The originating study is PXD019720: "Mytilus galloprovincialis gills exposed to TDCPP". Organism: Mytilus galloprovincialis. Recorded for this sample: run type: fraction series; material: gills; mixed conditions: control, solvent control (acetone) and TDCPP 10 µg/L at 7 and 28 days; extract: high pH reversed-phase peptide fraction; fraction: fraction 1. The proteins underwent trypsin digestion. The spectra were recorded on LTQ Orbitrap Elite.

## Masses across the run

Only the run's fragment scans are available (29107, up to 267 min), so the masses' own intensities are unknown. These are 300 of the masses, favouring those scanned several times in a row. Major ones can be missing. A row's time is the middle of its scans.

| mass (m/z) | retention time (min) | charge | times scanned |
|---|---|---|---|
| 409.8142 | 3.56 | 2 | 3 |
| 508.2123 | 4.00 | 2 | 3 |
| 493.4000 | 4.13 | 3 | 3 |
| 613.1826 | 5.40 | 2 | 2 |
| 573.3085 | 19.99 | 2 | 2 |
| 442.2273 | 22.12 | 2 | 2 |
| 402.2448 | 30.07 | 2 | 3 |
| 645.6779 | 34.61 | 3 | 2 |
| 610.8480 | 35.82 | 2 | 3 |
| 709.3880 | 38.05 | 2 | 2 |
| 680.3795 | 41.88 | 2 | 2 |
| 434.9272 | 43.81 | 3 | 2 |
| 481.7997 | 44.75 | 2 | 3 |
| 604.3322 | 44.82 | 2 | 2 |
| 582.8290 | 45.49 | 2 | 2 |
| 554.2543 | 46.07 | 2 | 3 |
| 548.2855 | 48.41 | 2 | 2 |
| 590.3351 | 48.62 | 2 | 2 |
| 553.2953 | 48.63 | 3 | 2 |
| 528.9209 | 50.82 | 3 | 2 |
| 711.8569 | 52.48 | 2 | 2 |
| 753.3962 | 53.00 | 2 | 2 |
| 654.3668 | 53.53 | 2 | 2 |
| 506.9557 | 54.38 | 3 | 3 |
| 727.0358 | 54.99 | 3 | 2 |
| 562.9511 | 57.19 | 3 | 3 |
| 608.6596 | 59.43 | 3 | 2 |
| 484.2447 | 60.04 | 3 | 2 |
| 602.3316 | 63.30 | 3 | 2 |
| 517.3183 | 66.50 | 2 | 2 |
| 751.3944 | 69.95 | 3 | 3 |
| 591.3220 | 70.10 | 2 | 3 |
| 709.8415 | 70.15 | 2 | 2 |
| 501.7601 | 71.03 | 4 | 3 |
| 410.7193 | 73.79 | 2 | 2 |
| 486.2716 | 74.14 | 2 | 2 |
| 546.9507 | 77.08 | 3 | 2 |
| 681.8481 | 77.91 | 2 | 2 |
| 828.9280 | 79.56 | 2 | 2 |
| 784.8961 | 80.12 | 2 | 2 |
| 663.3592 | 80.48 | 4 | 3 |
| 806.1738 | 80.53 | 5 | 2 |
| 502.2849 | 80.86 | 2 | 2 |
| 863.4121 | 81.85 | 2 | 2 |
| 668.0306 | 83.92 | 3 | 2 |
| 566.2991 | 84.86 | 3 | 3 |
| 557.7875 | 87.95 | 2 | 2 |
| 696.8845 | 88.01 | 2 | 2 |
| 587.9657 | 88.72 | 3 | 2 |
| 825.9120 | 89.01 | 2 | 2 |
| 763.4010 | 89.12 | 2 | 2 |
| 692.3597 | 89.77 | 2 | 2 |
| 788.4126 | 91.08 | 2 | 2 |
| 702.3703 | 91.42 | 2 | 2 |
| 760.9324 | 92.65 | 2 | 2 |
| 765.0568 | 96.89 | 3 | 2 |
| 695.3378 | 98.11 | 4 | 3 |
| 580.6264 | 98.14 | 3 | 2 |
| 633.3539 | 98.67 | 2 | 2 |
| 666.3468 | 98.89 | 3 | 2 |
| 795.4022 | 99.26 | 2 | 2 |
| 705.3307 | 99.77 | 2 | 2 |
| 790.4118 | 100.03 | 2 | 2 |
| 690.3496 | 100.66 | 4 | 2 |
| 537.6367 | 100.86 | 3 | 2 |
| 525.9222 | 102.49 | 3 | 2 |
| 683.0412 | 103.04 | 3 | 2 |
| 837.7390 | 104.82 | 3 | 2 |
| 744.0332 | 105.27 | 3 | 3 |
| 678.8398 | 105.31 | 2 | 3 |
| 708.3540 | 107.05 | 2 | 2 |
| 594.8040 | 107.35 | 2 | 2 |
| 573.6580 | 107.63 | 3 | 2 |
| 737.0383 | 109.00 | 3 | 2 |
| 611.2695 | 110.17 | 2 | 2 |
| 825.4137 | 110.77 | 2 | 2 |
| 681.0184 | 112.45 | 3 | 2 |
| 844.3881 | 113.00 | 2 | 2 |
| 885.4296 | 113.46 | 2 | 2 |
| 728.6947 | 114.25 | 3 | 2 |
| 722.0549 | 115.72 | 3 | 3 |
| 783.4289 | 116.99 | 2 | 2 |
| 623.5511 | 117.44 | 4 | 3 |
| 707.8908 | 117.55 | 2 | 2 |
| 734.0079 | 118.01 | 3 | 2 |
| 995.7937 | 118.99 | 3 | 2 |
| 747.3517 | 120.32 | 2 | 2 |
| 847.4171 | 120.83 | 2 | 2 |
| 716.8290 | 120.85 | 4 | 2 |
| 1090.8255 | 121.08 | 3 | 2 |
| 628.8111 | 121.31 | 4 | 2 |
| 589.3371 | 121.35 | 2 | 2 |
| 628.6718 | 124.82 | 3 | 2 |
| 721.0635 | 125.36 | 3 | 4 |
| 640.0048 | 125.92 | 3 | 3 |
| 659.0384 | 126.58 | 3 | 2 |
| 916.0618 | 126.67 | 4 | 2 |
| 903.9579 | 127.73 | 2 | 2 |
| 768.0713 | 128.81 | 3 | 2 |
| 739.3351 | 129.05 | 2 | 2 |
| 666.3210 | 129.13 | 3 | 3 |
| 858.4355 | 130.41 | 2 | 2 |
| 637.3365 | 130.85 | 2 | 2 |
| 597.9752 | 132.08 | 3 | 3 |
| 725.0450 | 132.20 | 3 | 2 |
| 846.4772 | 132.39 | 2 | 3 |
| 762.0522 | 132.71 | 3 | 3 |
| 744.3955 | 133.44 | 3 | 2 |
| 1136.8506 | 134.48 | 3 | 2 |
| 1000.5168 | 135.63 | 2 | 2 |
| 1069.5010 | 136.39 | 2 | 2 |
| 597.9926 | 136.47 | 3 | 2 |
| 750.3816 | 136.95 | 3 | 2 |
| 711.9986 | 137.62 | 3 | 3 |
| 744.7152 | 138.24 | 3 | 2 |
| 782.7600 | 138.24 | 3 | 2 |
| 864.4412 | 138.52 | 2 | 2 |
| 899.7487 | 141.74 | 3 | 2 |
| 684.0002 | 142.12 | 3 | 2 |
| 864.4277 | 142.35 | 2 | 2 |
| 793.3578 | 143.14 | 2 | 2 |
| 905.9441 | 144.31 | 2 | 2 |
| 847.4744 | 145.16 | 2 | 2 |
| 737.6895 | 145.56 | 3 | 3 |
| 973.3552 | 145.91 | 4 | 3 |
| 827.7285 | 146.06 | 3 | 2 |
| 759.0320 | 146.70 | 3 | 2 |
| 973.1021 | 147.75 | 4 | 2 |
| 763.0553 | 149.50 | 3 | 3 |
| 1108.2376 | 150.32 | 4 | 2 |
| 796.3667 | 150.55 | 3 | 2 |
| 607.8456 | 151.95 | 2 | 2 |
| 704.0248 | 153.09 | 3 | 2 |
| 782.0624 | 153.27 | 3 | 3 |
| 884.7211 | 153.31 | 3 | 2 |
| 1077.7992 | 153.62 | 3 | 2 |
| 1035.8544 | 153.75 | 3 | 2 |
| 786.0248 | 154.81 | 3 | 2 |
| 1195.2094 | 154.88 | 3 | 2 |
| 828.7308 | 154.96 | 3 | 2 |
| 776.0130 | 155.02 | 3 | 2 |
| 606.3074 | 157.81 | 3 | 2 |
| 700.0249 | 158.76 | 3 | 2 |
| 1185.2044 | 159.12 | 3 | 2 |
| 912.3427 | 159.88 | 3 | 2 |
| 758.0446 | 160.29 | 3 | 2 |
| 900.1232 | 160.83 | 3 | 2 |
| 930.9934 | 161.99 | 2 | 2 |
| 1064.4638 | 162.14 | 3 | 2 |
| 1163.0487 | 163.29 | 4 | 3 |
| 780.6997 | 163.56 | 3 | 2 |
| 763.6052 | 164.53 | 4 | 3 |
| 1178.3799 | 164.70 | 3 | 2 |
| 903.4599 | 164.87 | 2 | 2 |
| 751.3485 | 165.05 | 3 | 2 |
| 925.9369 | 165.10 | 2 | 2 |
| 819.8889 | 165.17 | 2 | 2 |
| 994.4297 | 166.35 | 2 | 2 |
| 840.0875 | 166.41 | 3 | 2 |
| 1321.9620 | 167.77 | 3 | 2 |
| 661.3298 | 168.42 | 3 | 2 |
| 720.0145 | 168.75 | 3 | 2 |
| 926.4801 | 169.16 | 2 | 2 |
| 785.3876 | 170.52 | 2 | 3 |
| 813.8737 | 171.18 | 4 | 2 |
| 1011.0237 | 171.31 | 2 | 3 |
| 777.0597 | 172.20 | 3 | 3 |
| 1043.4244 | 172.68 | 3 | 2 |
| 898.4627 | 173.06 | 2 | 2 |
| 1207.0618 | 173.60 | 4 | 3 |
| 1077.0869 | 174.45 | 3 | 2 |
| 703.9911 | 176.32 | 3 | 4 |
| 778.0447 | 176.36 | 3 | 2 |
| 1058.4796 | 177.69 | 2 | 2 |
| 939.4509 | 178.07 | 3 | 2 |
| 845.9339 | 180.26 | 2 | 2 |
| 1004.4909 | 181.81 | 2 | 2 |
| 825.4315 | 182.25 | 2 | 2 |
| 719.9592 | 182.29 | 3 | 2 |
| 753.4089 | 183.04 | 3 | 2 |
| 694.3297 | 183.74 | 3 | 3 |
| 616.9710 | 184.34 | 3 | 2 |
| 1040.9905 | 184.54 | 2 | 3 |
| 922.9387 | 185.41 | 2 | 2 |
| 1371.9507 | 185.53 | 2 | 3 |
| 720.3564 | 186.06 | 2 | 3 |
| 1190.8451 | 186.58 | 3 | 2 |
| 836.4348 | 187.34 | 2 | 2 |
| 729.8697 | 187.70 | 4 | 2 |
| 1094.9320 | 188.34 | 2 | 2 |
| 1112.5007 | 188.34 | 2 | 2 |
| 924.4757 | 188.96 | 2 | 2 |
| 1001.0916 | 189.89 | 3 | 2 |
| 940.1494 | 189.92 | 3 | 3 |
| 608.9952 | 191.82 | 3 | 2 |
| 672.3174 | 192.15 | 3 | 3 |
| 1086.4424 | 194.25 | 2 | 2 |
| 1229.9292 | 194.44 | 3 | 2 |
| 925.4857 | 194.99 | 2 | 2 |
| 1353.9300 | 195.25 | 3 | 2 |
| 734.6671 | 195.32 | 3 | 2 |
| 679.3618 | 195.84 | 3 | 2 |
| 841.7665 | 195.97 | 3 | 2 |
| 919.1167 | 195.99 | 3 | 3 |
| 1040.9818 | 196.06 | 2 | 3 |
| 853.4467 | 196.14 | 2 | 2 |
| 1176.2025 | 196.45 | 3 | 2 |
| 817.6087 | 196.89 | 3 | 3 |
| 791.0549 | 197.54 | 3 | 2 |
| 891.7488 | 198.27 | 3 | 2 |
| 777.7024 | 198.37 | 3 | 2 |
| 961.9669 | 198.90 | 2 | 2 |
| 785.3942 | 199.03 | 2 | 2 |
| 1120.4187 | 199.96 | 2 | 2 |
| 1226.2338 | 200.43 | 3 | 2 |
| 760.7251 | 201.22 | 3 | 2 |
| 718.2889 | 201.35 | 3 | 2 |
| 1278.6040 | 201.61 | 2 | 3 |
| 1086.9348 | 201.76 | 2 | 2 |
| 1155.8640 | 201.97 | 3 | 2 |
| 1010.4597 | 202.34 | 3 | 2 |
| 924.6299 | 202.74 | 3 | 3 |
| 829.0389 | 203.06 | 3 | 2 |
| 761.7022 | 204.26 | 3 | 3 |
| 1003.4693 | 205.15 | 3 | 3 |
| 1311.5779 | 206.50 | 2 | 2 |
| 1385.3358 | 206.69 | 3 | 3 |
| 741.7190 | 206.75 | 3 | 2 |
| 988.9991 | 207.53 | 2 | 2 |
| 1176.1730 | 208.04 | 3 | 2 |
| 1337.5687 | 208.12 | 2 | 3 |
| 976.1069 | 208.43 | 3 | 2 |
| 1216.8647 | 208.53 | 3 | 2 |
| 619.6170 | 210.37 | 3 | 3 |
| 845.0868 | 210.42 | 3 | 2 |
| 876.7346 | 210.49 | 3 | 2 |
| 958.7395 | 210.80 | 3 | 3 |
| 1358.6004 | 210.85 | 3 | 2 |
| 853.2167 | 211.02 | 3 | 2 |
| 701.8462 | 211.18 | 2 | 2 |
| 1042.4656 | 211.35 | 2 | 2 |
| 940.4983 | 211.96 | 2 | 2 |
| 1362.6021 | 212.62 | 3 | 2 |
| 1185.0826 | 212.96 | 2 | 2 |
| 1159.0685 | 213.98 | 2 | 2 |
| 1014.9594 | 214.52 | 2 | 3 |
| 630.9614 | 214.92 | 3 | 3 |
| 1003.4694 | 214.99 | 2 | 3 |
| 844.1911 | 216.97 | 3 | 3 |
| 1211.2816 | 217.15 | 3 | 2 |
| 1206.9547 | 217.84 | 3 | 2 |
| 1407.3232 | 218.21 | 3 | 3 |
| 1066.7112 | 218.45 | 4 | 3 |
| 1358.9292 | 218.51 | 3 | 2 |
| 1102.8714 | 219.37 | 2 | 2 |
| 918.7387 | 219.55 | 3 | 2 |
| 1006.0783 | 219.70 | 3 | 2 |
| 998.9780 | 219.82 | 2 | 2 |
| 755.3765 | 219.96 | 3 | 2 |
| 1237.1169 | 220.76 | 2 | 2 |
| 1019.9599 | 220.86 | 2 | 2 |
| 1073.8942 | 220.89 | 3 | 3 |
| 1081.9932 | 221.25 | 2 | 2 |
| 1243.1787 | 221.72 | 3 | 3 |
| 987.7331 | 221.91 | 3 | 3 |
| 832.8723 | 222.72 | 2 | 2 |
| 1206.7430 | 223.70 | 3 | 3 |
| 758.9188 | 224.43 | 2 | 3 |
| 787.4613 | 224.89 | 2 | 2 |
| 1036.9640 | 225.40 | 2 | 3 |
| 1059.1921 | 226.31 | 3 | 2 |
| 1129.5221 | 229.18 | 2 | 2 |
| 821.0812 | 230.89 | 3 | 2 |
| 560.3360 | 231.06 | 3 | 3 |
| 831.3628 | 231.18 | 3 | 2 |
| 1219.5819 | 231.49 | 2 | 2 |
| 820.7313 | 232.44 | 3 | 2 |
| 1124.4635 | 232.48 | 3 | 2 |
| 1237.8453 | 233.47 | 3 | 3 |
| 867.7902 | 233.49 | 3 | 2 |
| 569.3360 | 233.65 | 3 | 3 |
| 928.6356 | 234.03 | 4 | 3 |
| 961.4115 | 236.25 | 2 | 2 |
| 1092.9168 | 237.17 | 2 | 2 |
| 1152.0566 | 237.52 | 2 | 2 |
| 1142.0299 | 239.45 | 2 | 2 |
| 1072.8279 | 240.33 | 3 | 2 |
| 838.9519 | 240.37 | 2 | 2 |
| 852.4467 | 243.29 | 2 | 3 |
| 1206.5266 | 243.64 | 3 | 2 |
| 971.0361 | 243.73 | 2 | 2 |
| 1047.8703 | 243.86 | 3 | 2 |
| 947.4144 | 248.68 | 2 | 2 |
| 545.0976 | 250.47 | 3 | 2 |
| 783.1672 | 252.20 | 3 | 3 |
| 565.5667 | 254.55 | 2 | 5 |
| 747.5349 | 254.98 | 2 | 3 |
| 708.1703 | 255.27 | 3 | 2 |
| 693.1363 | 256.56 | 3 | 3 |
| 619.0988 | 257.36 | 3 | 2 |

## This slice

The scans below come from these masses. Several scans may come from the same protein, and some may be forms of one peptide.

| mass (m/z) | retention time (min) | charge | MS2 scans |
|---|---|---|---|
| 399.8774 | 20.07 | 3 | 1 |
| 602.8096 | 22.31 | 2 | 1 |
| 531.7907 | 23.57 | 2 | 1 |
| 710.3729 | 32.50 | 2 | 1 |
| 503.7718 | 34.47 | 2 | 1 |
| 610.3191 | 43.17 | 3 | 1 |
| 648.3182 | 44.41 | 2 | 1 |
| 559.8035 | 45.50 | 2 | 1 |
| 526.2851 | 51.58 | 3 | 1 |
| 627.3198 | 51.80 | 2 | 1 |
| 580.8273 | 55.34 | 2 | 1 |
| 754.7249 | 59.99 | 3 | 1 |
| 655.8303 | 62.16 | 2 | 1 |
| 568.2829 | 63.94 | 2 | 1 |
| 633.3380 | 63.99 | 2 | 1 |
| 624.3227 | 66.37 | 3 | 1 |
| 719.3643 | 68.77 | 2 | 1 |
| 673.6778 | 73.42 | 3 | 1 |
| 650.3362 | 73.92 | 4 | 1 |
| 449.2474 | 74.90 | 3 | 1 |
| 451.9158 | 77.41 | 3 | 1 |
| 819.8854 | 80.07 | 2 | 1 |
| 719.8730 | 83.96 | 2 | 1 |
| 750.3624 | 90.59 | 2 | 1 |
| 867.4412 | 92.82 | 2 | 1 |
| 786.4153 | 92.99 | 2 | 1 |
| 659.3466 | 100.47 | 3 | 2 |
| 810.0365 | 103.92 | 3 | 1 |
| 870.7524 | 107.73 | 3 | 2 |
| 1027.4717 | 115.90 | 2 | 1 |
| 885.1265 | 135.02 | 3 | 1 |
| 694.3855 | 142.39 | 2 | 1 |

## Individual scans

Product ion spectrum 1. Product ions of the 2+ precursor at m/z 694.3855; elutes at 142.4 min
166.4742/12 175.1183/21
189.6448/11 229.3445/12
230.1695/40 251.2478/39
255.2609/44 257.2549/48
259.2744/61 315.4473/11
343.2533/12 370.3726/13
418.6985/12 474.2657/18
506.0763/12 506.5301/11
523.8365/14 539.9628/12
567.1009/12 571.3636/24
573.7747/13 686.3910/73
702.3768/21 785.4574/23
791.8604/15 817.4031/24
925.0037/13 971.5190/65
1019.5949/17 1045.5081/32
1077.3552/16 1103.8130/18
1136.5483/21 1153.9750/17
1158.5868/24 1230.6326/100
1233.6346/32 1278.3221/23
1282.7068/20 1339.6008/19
Peptide call: [TMT6plex]-LLDDVEGIER, high
Fragment ions: 175.1183 is y1; 230.1695 is cleaved tag; 343.2533 is b1; 474.2657 is y4; 571.3636 is b3; 686.3910 is b4; 702.3768 is y6; 785.4574 is b5; 817.4031 is y7; 971.5190 is b7; 1045.5081 is y9

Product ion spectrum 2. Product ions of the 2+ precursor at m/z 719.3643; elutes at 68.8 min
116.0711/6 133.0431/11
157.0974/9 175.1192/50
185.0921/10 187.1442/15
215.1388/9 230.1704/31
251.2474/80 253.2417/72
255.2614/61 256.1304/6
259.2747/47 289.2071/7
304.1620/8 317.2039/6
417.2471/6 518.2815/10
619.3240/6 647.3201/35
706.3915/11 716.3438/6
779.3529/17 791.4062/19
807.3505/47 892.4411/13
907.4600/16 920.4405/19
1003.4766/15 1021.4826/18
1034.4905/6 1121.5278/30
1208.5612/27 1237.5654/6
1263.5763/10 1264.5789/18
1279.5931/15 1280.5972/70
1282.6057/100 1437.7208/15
Peptide call: [TMT6plex]-SSNEC[Carbamidomethyl]ITIER, high
Fragment ions: 133.0431 is Imm-C(cam); 175.1192 is y1; 230.1704 is cleaved tag; 289.2071 is a1; 304.1620 is y2; 317.2039 is b1; 417.2471 is y3; 518.2815 is b3; 619.3240 is a4; 647.3201 is b4; 779.3529 is a5; 791.4062 is y6; 807.3505 is b5; 892.4411 is a6; 920.4405 is b6; 1003.4766 is b7-H2O; 1021.4826 is b7; 1034.4905 is y8; 1121.5278 is y9; 1437.7208 is prec

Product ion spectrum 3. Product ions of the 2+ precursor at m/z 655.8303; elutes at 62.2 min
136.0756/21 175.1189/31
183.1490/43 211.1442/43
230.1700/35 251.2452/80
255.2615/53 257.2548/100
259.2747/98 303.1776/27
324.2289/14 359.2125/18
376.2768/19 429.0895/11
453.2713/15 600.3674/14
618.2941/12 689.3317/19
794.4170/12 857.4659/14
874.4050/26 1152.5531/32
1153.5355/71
Peptide call: no reliable match

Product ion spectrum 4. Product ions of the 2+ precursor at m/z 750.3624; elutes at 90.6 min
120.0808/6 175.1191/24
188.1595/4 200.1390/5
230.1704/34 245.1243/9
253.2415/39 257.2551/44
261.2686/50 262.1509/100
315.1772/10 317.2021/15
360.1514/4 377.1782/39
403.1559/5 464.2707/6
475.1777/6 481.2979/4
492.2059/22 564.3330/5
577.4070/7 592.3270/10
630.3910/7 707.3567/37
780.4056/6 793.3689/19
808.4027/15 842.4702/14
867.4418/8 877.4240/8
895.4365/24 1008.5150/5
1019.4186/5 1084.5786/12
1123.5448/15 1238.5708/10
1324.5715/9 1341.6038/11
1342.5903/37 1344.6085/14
Peptide call: [TMT6plex]-SFQDTSLN[Deamidated]DSR, high
Fragment ions: 120.0808 is Imm-F; 175.1191 is y1; 230.1704 is cleaved tag; 245.1243 is y2-NH3; 262.1509 is y2; 317.2021 is b1; 360.1514 is y3-NH3; 377.1782 is y3; 464.2707 is b2; 475.1777 is y4-NH3; 492.2059 is y4; 564.3330 is a3; 592.3270 is b3; 707.3567 is b4; 780.4056 is a5; 793.3689 is y7; 808.4027 is b5; 867.4418 is a6; 877.4240 is b6-H2O; 895.4365 is b6; 1008.5150 is b7; 1019.4186 is y9-NH3; 1123.5448 is b8; 1238.5708 is b9

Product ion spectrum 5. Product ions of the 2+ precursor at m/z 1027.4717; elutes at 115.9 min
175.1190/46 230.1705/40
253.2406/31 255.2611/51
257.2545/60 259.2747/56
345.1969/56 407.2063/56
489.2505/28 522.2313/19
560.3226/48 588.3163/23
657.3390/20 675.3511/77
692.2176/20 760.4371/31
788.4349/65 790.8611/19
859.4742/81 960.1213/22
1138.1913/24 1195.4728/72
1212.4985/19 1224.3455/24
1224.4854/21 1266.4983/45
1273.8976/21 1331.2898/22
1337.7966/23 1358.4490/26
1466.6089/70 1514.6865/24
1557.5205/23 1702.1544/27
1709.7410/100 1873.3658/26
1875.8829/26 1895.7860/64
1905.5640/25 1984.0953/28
Peptide call: [TMT6plex]-DSGVSLAPMSENDDTMR, high
Fragment ions: 175.1190 is y1; 230.1705 is cleaved tag; 345.1969 is b1; 407.2063 is y3; 489.2505 is b3; 522.2313 is y4; 560.3226 is a4; 588.3163 is b4; 657.3390 is b5-H2O; 675.3511 is b5; 760.4371 is a6; 788.4349 is b6; 859.4742 is b7; 1195.4728 is y10; 1266.4983 is y11; 1466.6089 is y13; 1514.6865 is b13-H2O; 1709.7410 is y16

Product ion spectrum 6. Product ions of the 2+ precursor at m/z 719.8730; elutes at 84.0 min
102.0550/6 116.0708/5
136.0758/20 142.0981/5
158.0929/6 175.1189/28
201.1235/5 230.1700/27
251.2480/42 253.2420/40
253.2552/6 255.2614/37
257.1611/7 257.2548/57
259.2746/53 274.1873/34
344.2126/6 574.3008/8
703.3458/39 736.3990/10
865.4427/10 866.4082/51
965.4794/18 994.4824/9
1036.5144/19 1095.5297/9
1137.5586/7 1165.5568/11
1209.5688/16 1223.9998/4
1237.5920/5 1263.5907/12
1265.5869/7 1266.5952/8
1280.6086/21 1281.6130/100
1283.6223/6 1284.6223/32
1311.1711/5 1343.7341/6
Peptide call: [TMT6plex]-NTEEYVAEVR, high
Fragment ions: 102.0550 is Imm-E; 136.0758 is Imm-Y; 158.0929 is y1-NH3; 175.1189 is y1; 230.1700 is cleaved tag; 257.1611 is y2-NH3; 274.1873 is y2; 344.2126 is b1; 574.3008 is b3; 703.3458 is b4; 736.3990 is y6; 865.4427 is y7; 866.4082 is b5; 965.4794 is b6; 994.4824 is y8; 1036.5144 is b7; 1095.5297 is y9; 1137.5586 is a8; 1165.5568 is b8

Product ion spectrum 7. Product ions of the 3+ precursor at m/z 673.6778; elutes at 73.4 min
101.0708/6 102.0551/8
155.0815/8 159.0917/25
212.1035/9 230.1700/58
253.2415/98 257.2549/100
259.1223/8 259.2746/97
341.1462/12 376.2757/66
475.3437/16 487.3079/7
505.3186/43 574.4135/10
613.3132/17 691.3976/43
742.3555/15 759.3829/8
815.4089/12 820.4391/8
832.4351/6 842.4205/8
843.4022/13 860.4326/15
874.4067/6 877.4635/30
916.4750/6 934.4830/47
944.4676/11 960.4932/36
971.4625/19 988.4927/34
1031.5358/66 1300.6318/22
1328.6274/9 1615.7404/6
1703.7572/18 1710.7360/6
Peptide call: [TMT6plex]-ERDETQPGGEWEK[TMT6plex], high
Fragment ions: 101.0708 is Imm-Q; 102.0551 is Imm-E; 155.0815 is int. PG; 159.0917 is Imm-W; 212.1035 is int. PGG; 230.1700 is cleaved tag; 341.1462 is int. PGGE; 376.2757 is y1; 487.3079 is y2-H2O; 505.3186 is y2; 613.3132 is b3-NH3; 691.3976 is y3; 742.3555 is b4-NH3; 759.3829 is b4; 820.4391 is y4; 832.4351 is a5; 842.4205 is b5-H2O; 843.4022 is b5-NH3; 860.4326 is b5; 877.4635 is y5; 916.4750 is y6-H2O; 934.4830 is y6; 960.4932 is a6; 971.4625 is b6-NH3; 988.4927 is b6; 1031.5358 is y7; 1300.6318 is a10; 1328.6274 is b10

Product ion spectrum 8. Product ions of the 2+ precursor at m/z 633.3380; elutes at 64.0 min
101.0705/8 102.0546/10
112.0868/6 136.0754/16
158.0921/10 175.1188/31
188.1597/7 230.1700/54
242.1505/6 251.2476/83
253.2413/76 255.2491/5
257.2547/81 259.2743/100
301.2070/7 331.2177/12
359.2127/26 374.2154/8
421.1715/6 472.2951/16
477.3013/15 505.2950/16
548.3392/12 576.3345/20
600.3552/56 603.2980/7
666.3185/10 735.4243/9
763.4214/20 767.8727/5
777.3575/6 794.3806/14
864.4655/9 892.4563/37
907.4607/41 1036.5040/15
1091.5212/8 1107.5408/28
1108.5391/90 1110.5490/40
Peptide call: [TMT6plex]-ELQYEQAR, high
Fragment ions: 101.0705 is Imm-Q; 102.0546 is Imm-E; 112.0868 is Imm-R-NH3; 136.0754 is Imm-Y; 158.0921 is y1-NH3; 175.1188 is y1; 230.1700 is cleaved tag; 331.2177 is a1; 359.2127 is b1; 374.2154 is y3; 421.1715 is int. QYE; 472.2951 is b2; 600.3552 is b3; 666.3185 is y5; 735.4243 is a4; 763.4214 is b4; 777.3575 is y6-NH3; 794.3806 is y6; 864.4655 is a5; 892.4563 is b5; 907.4607 is y7

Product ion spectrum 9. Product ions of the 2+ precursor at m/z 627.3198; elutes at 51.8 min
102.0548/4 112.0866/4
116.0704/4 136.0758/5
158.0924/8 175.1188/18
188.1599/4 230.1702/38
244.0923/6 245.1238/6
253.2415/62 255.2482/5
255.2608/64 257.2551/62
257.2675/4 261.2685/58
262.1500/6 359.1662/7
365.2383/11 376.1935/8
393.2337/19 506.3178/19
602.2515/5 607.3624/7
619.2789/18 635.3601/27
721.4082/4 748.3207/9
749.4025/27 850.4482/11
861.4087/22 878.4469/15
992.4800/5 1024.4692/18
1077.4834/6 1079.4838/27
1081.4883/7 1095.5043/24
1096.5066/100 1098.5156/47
Peptide call: [TMT6plex]-YLENENSR, high
Fragment ions: 102.0548 is Imm-E; 112.0866 is Imm-R-NH3; 136.0758 is Imm-Y; 158.0924 is y1-NH3; 175.1188 is y1; 230.1702 is cleaved tag; 245.1238 is y2-NH3; 262.1500 is y2; 359.1662 is y3-NH3; 365.2383 is a1; 376.1935 is y3; 393.2337 is b1; 506.3178 is b2; 602.2515 is y5-NH3; 607.3624 is a3; 619.2789 is y5; 635.3601 is b3; 721.4082 is a4; 748.3207 is y6; 749.4025 is b4; 850.4482 is a5; 861.4087 is y7; 878.4469 is b5; 992.4800 is b6

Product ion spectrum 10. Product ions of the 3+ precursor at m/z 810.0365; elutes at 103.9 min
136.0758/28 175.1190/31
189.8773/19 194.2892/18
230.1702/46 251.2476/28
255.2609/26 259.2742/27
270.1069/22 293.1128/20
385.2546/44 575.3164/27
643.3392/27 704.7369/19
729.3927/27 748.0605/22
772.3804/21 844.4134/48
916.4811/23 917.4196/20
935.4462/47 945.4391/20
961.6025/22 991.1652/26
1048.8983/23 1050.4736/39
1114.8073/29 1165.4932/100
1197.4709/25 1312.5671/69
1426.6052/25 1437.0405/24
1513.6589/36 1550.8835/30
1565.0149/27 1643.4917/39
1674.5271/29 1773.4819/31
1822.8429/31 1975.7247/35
Peptide call: C[Carbamidomethyl]K[TMT6plex]GPGDASNFDDYEEEPLR, high
Fragment ions: 136.0758 is Imm-Y; 175.1190 is y1; 230.1702 is cleaved tag; 270.1069 is int. PGD; 293.1128 is int. YE; 385.2546 is y3; 575.3164 is b3; 643.3392 is y5; 729.3927 is b5; 772.3804 is y6; 844.4134 is b6; 935.4462 is y7; 1050.4736 is y8; 1165.4932 is y9; 1312.5671 is y10; 1426.6052 is y11; 1513.6589 is y12

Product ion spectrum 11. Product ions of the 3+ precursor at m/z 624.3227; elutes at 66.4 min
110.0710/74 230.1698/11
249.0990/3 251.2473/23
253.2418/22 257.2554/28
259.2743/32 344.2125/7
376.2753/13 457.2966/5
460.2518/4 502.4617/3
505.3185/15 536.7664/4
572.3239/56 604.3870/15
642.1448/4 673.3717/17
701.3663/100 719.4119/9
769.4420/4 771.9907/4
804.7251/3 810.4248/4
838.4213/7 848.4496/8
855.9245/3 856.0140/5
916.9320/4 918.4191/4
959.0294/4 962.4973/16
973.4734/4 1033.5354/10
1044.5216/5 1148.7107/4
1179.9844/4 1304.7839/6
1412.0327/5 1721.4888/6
Peptide call: [TMT6plex]-NIDEHANEDVEK[TMT6plex], high
Fragment ions: 110.0710 is Imm-H; 230.1698 is cleaved tag; 344.2125 is b1; 376.2753 is y1; 457.2966 is b2; 505.3185 is y2; 572.3239 is b3; 604.3870 is y3; 673.3717 is a4; 701.3663 is b4; 719.4119 is y4; 810.4248 is a5; 838.4213 is b5; 848.4496 is y5; 962.4973 is y6; 1033.5354 is y7

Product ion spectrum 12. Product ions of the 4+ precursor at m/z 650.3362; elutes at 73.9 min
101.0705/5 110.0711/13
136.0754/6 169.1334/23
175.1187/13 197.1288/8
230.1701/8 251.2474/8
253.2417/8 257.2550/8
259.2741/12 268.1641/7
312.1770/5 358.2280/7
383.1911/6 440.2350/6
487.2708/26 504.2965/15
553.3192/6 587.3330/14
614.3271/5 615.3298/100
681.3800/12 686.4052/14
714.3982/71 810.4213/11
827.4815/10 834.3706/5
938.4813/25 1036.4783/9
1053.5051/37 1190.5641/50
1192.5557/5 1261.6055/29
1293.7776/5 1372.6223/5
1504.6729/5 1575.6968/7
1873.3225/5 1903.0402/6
Peptide call: [TMT6plex]-QEQVIPVADQAHDQEQIQHR, high
Fragment ions: 101.0705 is Imm-Q; 110.0711 is Imm-H; 169.1334 is int. PV-CO; 175.1187 is y1; 197.1288 is int. PV; 230.1701 is cleaved tag; 268.1641 is int. PVA; 312.1770 is y2; 358.2280 is b1; 383.1911 is int. PVAD; 440.2350 is y3; 487.2708 is b2; 553.3192 is y4; 587.3330 is a3; 615.3298 is b3; 681.3800 is y5; 686.4052 is a4; 714.3982 is b4; 810.4213 is y6; 827.4815 is b5; 938.4813 is y7; 1036.4783 is y8-NH3; 1053.5051 is y8; 1190.5641 is y9; 1261.6055 is y10; 1372.6223 is y11-NH3; 1504.6729 is y12

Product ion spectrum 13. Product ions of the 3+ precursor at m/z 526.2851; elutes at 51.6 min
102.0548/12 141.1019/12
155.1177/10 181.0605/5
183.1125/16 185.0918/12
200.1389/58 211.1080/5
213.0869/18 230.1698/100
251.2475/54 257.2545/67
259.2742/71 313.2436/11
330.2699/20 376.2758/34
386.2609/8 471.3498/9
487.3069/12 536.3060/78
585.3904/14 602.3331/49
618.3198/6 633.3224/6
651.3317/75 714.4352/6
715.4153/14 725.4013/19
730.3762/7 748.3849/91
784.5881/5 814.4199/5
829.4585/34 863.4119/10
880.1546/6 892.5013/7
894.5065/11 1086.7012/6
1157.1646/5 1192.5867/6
Peptide call: NLK[TMT6plex]EDPDC[Carbamidomethyl]K[TMT6plex], high
Fragment ions: 102.0548 is Imm-E; 185.0918 is int. DP-CO; 200.1389 is a2; 211.1080 is b2-NH3; 213.0869 is int. DP; 230.1698 is cleaved tag; 376.2758 is y1; 471.3498 is int. LK[TMT6plex]; 487.3069 is int. K[TMT6plex]E; 536.3060 is y2; 585.3904 is b3; 602.3331 is int. K[TMT6plex]ED; 633.3224 is y3-H2O; 651.3317 is y3; 714.4352 is b4; 715.4153 is int. LK[TMT6plex]ED; 730.3762 is y4-H2O; 748.3849 is y4; 829.4585 is b5; 863.4119 is y5

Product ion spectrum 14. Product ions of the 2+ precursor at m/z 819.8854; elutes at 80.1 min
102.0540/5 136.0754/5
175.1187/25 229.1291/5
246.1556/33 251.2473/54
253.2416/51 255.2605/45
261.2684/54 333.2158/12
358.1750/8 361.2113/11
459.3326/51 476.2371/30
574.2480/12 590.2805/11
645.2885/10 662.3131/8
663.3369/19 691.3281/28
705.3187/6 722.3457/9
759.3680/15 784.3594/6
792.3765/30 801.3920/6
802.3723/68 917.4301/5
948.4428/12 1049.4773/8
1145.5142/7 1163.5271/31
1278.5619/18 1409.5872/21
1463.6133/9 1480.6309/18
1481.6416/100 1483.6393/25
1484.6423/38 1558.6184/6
Peptide call: [TMT6plex]-MDNTEPPYSEAR, high
Fragment ions: 102.0540 is Imm-E; 136.0754 is Imm-Y; 175.1187 is y1; 229.1291 is y2-NH3; 246.1556 is y2; 333.2158 is a1; 358.1750 is y3-NH3; 361.2113 is b1; 476.2371 is b2; 574.2480 is int. PPYSE; 590.2805 is b3; 645.2885 is int. PPYSEA; 663.3369 is a4; 691.3281 is b4; 705.3187 is y6-NH3; 722.3457 is y6; 801.3920 is y7-H2O; 917.4301 is b6; 948.4428 is y8; 1145.5142 is y10-H2O; 1163.5271 is y10; 1278.5619 is y11

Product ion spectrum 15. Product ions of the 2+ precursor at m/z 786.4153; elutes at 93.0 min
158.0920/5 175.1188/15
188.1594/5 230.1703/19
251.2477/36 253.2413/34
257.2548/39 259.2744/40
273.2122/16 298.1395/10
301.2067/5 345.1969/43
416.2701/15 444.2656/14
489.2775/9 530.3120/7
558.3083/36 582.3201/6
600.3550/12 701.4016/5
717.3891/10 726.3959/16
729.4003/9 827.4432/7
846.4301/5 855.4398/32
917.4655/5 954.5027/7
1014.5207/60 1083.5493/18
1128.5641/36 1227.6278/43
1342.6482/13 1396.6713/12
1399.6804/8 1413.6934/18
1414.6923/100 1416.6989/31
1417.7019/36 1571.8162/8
Peptide call: [TMT6plex]-DVNPAEVEQVSR, high
Fragment ions: 158.0920 is y1-NH3; 175.1188 is y1; 230.1703 is cleaved tag; 298.1395 is int. PAE; 345.1969 is b1; 416.2701 is a2; 444.2656 is b2; 489.2775 is y4; 530.3120 is a3; 558.3083 is b3; 717.3891 is y6; 726.3959 is b5; 827.4432 is a6; 846.4301 is y7; 855.4398 is b6; 917.4655 is y8; 954.5027 is b7; 1014.5207 is y9; 1083.5493 is b8; 1128.5641 is y10; 1227.6278 is y11; 1571.8162 is prec

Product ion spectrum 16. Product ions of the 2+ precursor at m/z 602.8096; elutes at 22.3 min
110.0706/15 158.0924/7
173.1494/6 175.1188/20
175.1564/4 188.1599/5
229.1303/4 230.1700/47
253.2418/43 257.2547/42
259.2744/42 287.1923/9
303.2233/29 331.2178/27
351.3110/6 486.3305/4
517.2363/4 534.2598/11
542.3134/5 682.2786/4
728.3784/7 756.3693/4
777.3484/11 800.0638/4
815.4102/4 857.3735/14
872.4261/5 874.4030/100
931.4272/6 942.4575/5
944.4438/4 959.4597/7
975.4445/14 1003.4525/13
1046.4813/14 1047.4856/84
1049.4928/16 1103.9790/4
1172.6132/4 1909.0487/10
Peptide call: [TMT6plex]-TPGGEGSGSAR, high
Fragment ions: 158.0924 is y1-NH3; 175.1188 is y1; 229.1303 is y2-NH3; 230.1700 is cleaved tag; 303.2233 is a1; 331.2178 is b1; 517.2363 is y6-NH3; 534.2598 is y6; 542.3134 is b4; 728.3784 is b6; 777.3484 is y9; 815.4102 is b7; 857.3735 is y10-NH3; 872.4261 is b8; 874.4030 is y10; 959.4597 is b9

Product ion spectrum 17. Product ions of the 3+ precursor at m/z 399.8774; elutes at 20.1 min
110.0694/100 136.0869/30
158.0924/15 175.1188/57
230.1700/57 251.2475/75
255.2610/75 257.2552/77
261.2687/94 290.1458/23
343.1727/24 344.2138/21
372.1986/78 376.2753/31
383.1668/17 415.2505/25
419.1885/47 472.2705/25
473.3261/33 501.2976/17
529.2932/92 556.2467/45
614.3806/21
Peptide call: [TMT6plex]-NAGGIHEDR, high
Fragment ions: 110.0694 is Imm-H; 158.0924 is y1-NH3; 175.1188 is y1; 230.1700 is cleaved tag; 290.1458 is y2; 344.2138 is b1; 415.2505 is b2; 419.1885 is y3; 472.2705 is b3; 501.2976 is a4; 529.2932 is b4; 556.2467 is y4

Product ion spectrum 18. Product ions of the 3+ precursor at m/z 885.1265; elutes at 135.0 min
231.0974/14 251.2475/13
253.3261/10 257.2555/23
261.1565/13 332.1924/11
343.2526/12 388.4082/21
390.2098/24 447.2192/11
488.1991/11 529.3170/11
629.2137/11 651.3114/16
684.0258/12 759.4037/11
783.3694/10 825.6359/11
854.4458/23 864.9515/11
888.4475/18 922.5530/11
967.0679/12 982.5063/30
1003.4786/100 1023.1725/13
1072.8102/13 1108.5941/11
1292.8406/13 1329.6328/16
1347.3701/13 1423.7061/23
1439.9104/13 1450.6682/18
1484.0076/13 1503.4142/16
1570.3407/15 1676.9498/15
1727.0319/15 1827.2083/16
Peptide call: [TMT6plex]-LGETEEDPIDVVQGAPIRDQSR, fairly high
Fragment ions: 343.2526 is b1; 390.2098 is y3; 529.3170 is b3; 759.4037 is b5; 854.4458 is y7-NH3; 888.4475 is b6; 982.5063 is y9-NH3; 1003.4786 is b7; 1423.7061 is y13-NH3

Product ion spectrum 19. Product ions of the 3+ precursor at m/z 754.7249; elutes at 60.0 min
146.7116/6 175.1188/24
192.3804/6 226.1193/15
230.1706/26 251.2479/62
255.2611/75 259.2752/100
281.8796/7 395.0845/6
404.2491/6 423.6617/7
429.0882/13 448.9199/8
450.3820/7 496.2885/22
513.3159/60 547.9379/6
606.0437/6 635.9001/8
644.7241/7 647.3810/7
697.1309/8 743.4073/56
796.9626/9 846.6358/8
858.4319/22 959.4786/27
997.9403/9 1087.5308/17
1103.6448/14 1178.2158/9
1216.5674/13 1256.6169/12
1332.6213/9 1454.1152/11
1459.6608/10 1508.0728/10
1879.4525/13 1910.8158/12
Peptide call: [TMT6plex]-EK[TMT6plex]SENEQTDTEPQLR, high
Fragment ions: 175.1188 is y1; 230.1706 is cleaved tag; 496.2885 is y4-NH3; 513.3159 is y4; 743.4073 is y6; 858.4319 is y7; 959.4786 is y8; 1087.5308 is y9; 1216.5674 is y10; 1459.6608 is y12

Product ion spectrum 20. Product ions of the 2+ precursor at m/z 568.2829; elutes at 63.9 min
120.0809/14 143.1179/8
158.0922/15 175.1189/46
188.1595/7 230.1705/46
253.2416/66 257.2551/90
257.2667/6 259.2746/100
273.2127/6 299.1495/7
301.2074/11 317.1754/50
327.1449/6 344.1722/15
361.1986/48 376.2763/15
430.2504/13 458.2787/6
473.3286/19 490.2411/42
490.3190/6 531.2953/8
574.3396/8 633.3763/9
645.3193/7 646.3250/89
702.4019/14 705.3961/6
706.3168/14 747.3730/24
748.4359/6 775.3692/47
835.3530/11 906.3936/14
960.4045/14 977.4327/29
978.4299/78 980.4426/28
Peptide call: [TMT6plex]-AETDEWR, high
Fragment ions: 158.0922 is y1-NH3; 175.1189 is y1; 230.1705 is cleaved tag; 273.2127 is a1; 301.2074 is b1; 344.1722 is y2-NH3; 361.1986 is y2; 430.2504 is b2; 490.2411 is y3; 531.2953 is b3; 646.3250 is b4; 706.3168 is y5; 747.3730 is a5; 775.3692 is b5; 835.3530 is y6

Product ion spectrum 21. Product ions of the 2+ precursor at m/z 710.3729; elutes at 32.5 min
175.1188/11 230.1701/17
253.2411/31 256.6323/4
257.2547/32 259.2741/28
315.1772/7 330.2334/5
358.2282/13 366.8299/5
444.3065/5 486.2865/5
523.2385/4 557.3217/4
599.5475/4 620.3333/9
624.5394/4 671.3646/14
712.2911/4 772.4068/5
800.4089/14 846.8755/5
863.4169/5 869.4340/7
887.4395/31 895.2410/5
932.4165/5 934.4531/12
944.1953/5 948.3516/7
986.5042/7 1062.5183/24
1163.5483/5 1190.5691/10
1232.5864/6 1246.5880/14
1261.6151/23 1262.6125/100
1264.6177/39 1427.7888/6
Peptide call: [TMT6plex]-QQANESVTSAR, high
Fragment ions: 175.1188 is y1; 230.1701 is cleaved tag; 315.1772 is y3-H2O; 330.2334 is a1; 358.2282 is b1; 486.2865 is b2; 557.3217 is b3; 620.3333 is y6; 671.3646 is b4; 772.4068 is a5; 800.4089 is b5; 863.4169 is y8; 869.4340 is b6-H2O; 887.4395 is b6; 934.4531 is y9; 986.5042 is b7; 1062.5183 is y10

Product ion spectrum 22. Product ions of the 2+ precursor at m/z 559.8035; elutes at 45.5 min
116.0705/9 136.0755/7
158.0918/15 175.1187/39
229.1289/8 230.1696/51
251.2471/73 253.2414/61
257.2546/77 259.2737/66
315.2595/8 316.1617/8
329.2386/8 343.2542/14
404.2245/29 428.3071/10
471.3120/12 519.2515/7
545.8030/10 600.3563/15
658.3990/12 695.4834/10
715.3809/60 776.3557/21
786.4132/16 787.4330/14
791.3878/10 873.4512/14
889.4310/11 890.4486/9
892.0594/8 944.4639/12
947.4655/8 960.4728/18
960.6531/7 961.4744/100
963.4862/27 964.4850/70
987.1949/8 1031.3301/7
Peptide call: [TMT6plex]-LQEDASAR, high
Fragment ions: 158.0918 is y1-NH3; 175.1187 is y1; 229.1289 is y2-NH3; 230.1696 is cleaved tag; 315.2595 is a1; 316.1617 is y3-NH3; 343.2542 is b1; 404.2245 is y4; 471.3120 is b2; 519.2515 is y5; 600.3563 is b3; 715.3809 is b4; 776.3557 is y7; 786.4132 is b5; 873.4512 is b6

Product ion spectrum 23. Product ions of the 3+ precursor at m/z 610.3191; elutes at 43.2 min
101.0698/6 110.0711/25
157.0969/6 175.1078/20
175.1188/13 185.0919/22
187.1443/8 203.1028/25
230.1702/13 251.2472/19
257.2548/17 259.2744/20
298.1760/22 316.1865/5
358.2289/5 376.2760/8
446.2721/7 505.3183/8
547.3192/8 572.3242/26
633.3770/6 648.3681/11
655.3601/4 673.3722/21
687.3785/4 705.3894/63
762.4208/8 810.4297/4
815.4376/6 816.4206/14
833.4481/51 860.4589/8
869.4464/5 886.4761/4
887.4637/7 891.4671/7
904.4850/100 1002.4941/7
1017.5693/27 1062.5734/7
Peptide call: [TMT6plex]-QVDTHQEEQEK[TMT6plex], high
Fragment ions: 101.0698 is Imm-Q; 110.0711 is Imm-H; 230.1702 is cleaved tag; 358.2289 is b1; 376.2760 is y1; 505.3183 is y2; 572.3242 is b3; 633.3770 is y3; 655.3601 is b4-H2O; 673.3722 is b4; 762.4208 is y4; 810.4297 is b5; 891.4671 is y5; 1002.4941 is y6-NH3

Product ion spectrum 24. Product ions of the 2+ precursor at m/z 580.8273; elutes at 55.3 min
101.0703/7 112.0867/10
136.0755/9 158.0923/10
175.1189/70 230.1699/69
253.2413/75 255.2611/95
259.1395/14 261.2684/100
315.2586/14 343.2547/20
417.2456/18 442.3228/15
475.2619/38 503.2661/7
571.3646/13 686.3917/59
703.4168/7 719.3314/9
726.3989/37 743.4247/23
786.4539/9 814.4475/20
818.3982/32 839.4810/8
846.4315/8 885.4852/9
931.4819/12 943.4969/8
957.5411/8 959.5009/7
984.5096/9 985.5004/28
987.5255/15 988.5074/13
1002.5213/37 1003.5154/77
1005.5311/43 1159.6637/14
Peptide call: [TMT6plex]-IVEDQATR, high
Fragment ions: 101.0703 is Imm-Q; 112.0867 is Imm-R-NH3; 158.0923 is y1-NH3; 175.1189 is y1; 230.1699 is cleaved tag; 259.1395 is y2-NH3; 315.2586 is a1; 343.2547 is b1; 442.3228 is b2; 475.2619 is y4; 571.3646 is b3; 686.3917 is b4; 719.3314 is y6; 786.4539 is a5; 814.4475 is b5; 818.3982 is y7; 885.4852 is b6

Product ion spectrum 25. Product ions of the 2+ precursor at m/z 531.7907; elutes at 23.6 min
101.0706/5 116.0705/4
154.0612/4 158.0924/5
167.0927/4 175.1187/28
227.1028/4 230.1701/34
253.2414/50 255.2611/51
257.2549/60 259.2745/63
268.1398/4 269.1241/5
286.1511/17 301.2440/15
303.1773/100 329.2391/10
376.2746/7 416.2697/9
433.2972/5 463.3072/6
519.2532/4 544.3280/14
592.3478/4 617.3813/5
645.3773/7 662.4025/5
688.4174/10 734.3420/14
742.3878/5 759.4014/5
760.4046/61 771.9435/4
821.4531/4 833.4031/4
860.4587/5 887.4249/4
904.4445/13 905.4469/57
Peptide call: [TMT6plex]-VSQTDQR, high
Fragment ions: 101.0706 is Imm-Q; 158.0924 is y1-NH3; 175.1187 is y1; 230.1701 is cleaved tag; 286.1511 is y2-NH3; 301.2440 is a1; 303.1773 is y2; 329.2391 is b1; 416.2697 is b2; 519.2532 is y4; 544.3280 is b3; 617.3813 is a4; 645.3773 is b4; 734.3420 is y6; 742.3878 is b5-H2O; 760.4046 is b5

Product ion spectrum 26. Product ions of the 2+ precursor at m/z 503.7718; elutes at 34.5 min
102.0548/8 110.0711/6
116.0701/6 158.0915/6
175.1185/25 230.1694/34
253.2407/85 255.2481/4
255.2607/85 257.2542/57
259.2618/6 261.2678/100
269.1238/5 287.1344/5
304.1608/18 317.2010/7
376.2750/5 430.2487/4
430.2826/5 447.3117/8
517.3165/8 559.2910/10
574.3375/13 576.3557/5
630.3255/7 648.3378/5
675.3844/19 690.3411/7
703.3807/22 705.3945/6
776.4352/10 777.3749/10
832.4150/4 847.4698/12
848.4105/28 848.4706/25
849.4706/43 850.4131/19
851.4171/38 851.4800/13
Peptide call: [TMT6plex]-SLSGEER, high
Fragment ions: 102.0548 is Imm-E; 158.0915 is y1-NH3; 175.1185 is y1; 230.1694 is cleaved tag; 287.1344 is y2-NH3; 304.1608 is y2; 317.2010 is b1; 430.2826 is b2; 517.3165 is b3; 574.3375 is b4; 675.3844 is a5; 690.3411 is y6; 703.3807 is b5; 832.4150 is b6

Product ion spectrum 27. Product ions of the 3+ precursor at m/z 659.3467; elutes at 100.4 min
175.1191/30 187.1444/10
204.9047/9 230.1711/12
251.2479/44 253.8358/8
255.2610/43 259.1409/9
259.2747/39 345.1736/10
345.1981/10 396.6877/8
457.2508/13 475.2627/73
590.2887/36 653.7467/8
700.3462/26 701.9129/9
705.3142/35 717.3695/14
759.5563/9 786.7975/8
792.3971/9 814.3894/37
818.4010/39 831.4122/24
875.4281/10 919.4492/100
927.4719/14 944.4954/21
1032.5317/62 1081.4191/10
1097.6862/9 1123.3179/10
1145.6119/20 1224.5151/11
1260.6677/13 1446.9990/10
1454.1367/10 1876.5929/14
Peptide call: [TMT6plex]-DRTDNILTLDDQATR, high
Fragment ions: 175.1191 is y1; 230.1711 is cleaved tag; 259.1409 is y2-NH3; 345.1981 is b1; 457.2508 is y4-H2O; 475.2627 is y4; 590.2887 is y5; 700.3462 is b4-NH3; 705.3142 is y6; 717.3695 is b4; 814.3894 is b5-NH3; 818.4010 is y7; 831.4122 is b5; 919.4492 is y8; 927.4719 is b6-NH3; 944.4954 is b6; 1032.5317 is y9; 1145.6119 is y10

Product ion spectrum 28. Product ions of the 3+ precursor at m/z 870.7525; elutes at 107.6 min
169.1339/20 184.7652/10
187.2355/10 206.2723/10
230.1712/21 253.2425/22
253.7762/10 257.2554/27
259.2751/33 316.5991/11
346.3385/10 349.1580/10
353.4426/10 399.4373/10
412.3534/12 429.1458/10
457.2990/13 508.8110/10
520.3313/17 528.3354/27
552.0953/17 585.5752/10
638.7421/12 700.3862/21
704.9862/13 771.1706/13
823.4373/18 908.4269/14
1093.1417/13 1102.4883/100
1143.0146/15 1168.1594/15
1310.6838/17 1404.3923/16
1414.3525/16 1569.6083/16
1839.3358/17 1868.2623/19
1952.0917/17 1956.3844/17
Peptide call: [TMT6plex]-QVAGDDDDGPVSSSLDSTDSGK[TMT6plex], fairly high
Fragment ions: 230.1712 is cleaved tag; 457.2990 is b2; 520.3313 is y3; 528.3354 is b3; 700.3862 is b5; 823.4373 is y6; 1102.4883 is b9

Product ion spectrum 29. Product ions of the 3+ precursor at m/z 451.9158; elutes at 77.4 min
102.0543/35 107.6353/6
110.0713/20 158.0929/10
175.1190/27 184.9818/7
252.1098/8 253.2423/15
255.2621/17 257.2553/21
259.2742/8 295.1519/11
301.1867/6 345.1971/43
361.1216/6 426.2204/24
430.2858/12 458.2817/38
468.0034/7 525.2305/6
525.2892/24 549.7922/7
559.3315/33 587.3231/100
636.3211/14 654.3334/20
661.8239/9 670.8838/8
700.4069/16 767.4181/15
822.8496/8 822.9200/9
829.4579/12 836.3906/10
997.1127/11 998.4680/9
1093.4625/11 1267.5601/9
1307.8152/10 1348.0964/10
Peptide call: [TMT6plex]-DIELEVNHR, high
Fragment ions: 102.0543 is Imm-E; 110.0713 is Imm-H; 158.0929 is y1-NH3; 175.1190 is y1; 252.1098 is int. NH; 295.1519 is y2-NH3; 345.1971 is b1; 426.2204 is y3; 430.2858 is a2; 458.2817 is b2; 525.2892 is y4; 559.3315 is a3; 587.3231 is b3; 636.3211 is y5-H2O; 654.3334 is y5; 700.4069 is b4; 767.4181 is y6; 829.4579 is b5

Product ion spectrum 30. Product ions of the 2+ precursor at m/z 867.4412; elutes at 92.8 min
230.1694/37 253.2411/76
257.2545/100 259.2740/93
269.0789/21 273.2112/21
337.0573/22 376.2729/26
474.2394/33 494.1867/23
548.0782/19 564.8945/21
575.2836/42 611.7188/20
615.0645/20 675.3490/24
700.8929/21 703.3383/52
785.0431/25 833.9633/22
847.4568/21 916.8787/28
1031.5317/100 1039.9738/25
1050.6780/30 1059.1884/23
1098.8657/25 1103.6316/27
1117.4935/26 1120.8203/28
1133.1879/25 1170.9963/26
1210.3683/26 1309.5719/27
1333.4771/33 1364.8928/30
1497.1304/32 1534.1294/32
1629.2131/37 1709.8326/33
Compared with scan 7, the neutral mass is about 285.14 Da lighter. Recurring here: scan 7's y1 and y7. Shifted by that mass: scan 7's b4 to 474.2394 (b2 here), b5 to 575.2836 (b3 here), b6 to 703.3383 (b4 here).
Peptide call: [TMT6plex]-DETQPGGEWEK[TMT6plex], fairly high
Fragment ions: 230.1694 is cleaved tag; 376.2729 is y1; 474.2394 is b2; 575.2836 is b3; 675.3490 is a4; 703.3383 is b4; 1031.5317 is y7

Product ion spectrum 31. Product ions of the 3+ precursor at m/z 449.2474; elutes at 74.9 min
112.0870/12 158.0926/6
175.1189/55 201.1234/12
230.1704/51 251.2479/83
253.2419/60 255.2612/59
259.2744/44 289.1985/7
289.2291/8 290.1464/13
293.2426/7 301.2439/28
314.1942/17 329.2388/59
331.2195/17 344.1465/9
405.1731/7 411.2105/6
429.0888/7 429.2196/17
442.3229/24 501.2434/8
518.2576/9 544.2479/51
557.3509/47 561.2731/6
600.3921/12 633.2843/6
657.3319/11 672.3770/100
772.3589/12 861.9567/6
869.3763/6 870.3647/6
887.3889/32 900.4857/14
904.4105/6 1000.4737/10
Peptide call: [TMT6plex]-VIDDIDDRR, high
Fragment ions: 112.0870 is Imm-R-NH3; 158.0926 is y1-NH3; 175.1189 is y1; 230.1704 is cleaved tag; 301.2439 is a1; 314.1942 is y2-NH3; 329.2388 is b1; 331.2195 is y2; 344.1465 is int. IDD; 429.2196 is y3-NH3; 442.3229 is b2; 544.2479 is y4-NH3; 557.3509 is b3; 561.2731 is y4; 657.3319 is y5-NH3; 672.3770 is b4; 772.3589 is y6-NH3; 887.3889 is y7-NH3; 900.4857 is b6; 904.4105 is y7; 1000.4737 is y8-NH3

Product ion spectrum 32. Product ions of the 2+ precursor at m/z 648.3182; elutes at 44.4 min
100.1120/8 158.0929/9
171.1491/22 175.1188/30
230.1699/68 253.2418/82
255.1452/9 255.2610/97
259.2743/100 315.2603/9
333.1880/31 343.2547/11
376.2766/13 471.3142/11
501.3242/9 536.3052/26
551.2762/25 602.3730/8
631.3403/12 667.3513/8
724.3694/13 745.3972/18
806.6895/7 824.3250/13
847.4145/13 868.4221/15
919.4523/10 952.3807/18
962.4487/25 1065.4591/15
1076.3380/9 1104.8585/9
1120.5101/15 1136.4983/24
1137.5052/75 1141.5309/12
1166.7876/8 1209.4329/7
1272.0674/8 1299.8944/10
Peptide call: [TMT6plex]-LQC[Carbamidomethyl]SEDASR selected as M+1, high
Fragment ions: 158.0929 is y1-NH3; 175.1188 is y1; 230.1699 is cleaved tag; 315.2603 is a1; 333.1880 is y3; 343.2547 is b1; 471.3142 is b2; 631.3403 is b3; 824.3250 is y7; 847.4145 is b5; 952.3807 is y8; 962.4487 is b6; 1120.5101 is b8

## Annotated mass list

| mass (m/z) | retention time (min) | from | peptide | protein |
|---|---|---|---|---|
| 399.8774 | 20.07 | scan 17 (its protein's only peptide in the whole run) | [TMT6plex]-NAGGIHEDR | Uncharacterized protein (A0A8B6FHM6) (rests on one peptide) |
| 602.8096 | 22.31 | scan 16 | [TMT6plex]-TPGGEGSGSAR | non-specific serine/threonine protein kinase (A0A8B6EEP5) |
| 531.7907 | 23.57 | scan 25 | [TMT6plex]-VSQTDQR | Integrin beta (A0A8B6D8N2) |
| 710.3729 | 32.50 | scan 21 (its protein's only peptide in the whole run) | [TMT6plex]-QQANESVTSAR | Uncharacterized protein (A0A8B6G7P5) (rests on one peptide) |
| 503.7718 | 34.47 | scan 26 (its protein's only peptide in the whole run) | [TMT6plex]-SLSGEER | Enkurin (rests on one peptide) |
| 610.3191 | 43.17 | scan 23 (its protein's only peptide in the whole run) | [TMT6plex]-QVDTHQEEQEK[TMT6plex] | Ubiquitin-like-conjugating enzyme ATG3 (A0A8B6HFH4) (rests on one peptide) |
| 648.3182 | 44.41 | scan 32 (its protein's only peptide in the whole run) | [TMT6plex]-LQC[Carbamidomethyl]SEDASR selected as M+1 | Sodium channel and clathrin linker 1 (A0A8B6F9U9) (rests on one peptide) |
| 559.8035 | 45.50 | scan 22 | [TMT6plex]-LQEDASAR | Sperm flagellar protein 2 (A0A8B6BM01) |
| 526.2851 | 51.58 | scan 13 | NLK[TMT6plex]EDPDC[Carbamidomethyl]K[TMT6plex] | Plastin-3 (A0A8B6C763) |
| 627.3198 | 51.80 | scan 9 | [TMT6plex]-YLENENSR | Lamin B (A0A8B6EC67) |
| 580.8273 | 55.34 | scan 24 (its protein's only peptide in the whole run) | [TMT6plex]-IVEDQATR | Sodium channel and clathrin linker 1 (A0A8B6F9U9) (rests on one peptide) |
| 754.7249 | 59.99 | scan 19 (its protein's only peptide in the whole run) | [TMT6plex]-EK[TMT6plex]SENEQTDTEPQLR | Uncharacterized protein (A0A8B6C8J7) (rests on one peptide) |
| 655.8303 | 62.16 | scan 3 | not assigned | - |
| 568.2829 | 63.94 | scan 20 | [TMT6plex]-AETDEWR | Lamin B (A0A8B6EC67) |
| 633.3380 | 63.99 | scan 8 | [TMT6plex]-ELQYEQAR | Sperm flagellar protein 2 (A0A8B6BM01) |
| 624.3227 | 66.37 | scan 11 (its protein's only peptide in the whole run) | [TMT6plex]-NIDEHANEDVEK[TMT6plex] | Ras-related protein Rab-10 (A0A8B6E2U8) (rests on one peptide) |
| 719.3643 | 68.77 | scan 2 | [TMT6plex]-SSNEC[Carbamidomethyl]ITIER | B box-type domain-containing protein (A0A8B6GPE8) |
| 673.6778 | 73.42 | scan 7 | [TMT6plex]-ERDETQPGGEWEK[TMT6plex] | Clathrin light chain (A0A8B6DB95) |
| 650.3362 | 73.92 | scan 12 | [TMT6plex]-QEQVIPVADQAHDQEQIQHR | Sperm flagellar protein 2 (A0A8B6BM01) |
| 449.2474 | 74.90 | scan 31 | [TMT6plex]-VIDDIDDRR | B box-type domain-containing protein (A0A8B6GPE8) |
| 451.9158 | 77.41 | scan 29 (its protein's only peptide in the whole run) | [TMT6plex]-DIELEVNHR | VWFD domain-containing protein (A0A8B6HNF8) (rests on one peptide) |
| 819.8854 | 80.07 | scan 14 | [TMT6plex]-MDNTEPPYSEAR | EF1-alpha |
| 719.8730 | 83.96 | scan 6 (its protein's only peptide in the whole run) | [TMT6plex]-NTEEYVAEVR | Glutathione S-transferase (A0A8B6E267) (rests on one peptide) |
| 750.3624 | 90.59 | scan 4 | [TMT6plex]-SFQDTSLN[Deamidated]DSR | Plastin-3 (A0A8B6C763) |
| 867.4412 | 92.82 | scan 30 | [TMT6plex]-DETQPGGEWEK[TMT6plex] | Clathrin light chain (A0A8B6DB95) |
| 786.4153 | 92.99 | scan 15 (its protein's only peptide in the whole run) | [TMT6plex]-DVNPAEVEQVSR | Dynein intermediate chain 2, axonemal (A0A8B6HJV7) (rests on one peptide) |
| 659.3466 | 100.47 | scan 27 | [TMT6plex]-DRTDNILTLDDQATR | B box-type domain-containing protein (A0A8B6GPE8) |
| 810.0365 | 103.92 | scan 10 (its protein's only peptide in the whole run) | C[Carbamidomethyl]K[TMT6plex]GPGDASNFDDYEEEPLR | cAMP-dependent protein kinase (A0A8B6GIT1) (rests on one peptide) |
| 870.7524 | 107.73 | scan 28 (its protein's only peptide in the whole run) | [TMT6plex]-QVAGDDDDGPVSSSLDSTDSGK[TMT6plex] | Poly [ADP-ribose] polymerase (A0A8B6H758) (rests on one peptide) |
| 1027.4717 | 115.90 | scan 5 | [TMT6plex]-DSGVSLAPMSENDDTMR | Plastin-3 (A0A8B6C763) |
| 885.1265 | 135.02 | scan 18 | [TMT6plex]-LGETEEDPIDVVQGAPIRDQSR | UBX domain-containing protein 1 (A0A8B6GPT2) |
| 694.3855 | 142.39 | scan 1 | [TMT6plex]-LLDDVEGIER | non-specific serine/threonine protein kinase (A0A8B6EEP5) |

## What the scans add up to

- Scans 1 and 16: 2 peptides of non-specific serine/threonine protein kinase (MGAL_10B021125, A0A8B6EEP5). These scans cover residues 640-650 and 1296-1305 of its 4830 residues.
- Scans 2, 27 and 31: 3 peptides of B box-type domain-containing protein (MGAL_10B085314, A0A8B6GPE8). These scans cover residues 119-128, 143-157 and 198-206 of its 315 residues.
- Scans 4, 5 and 13: 3 peptides of Plastin-3 (MGAL_10B016256, A0A8B6C763). These scans cover residues 133-141, 312-328 and 532-542 of its 623 residues.
- Scans 7 and 30: 2 peptides of Clathrin light chain (MGAL_10B073122, A0A8B6DB95). These scans cover residues 169-181 of its 216 residues.
- Scans 8, 12 and 22: 3 peptides of Sperm flagellar protein 2 (MGAL_10B022787, A0A8B6BM01). These scans cover residues 299-306, 372-379 and 823-842 of its 1887 residues.
- Scans 9 and 20: 2 peptides of Lamin B (MGAL_10B030651, A0A8B6EC67). These scans cover residues 70-77 and 130-136 of its 806 residues.
- Scans 24 and 32: 2 peptides of Sodium channel and clathrin linker 1 (MGAL_10B064333, A0A8B6F9U9). These scans cover residues 174-181 and 540-548 of its 632 residues.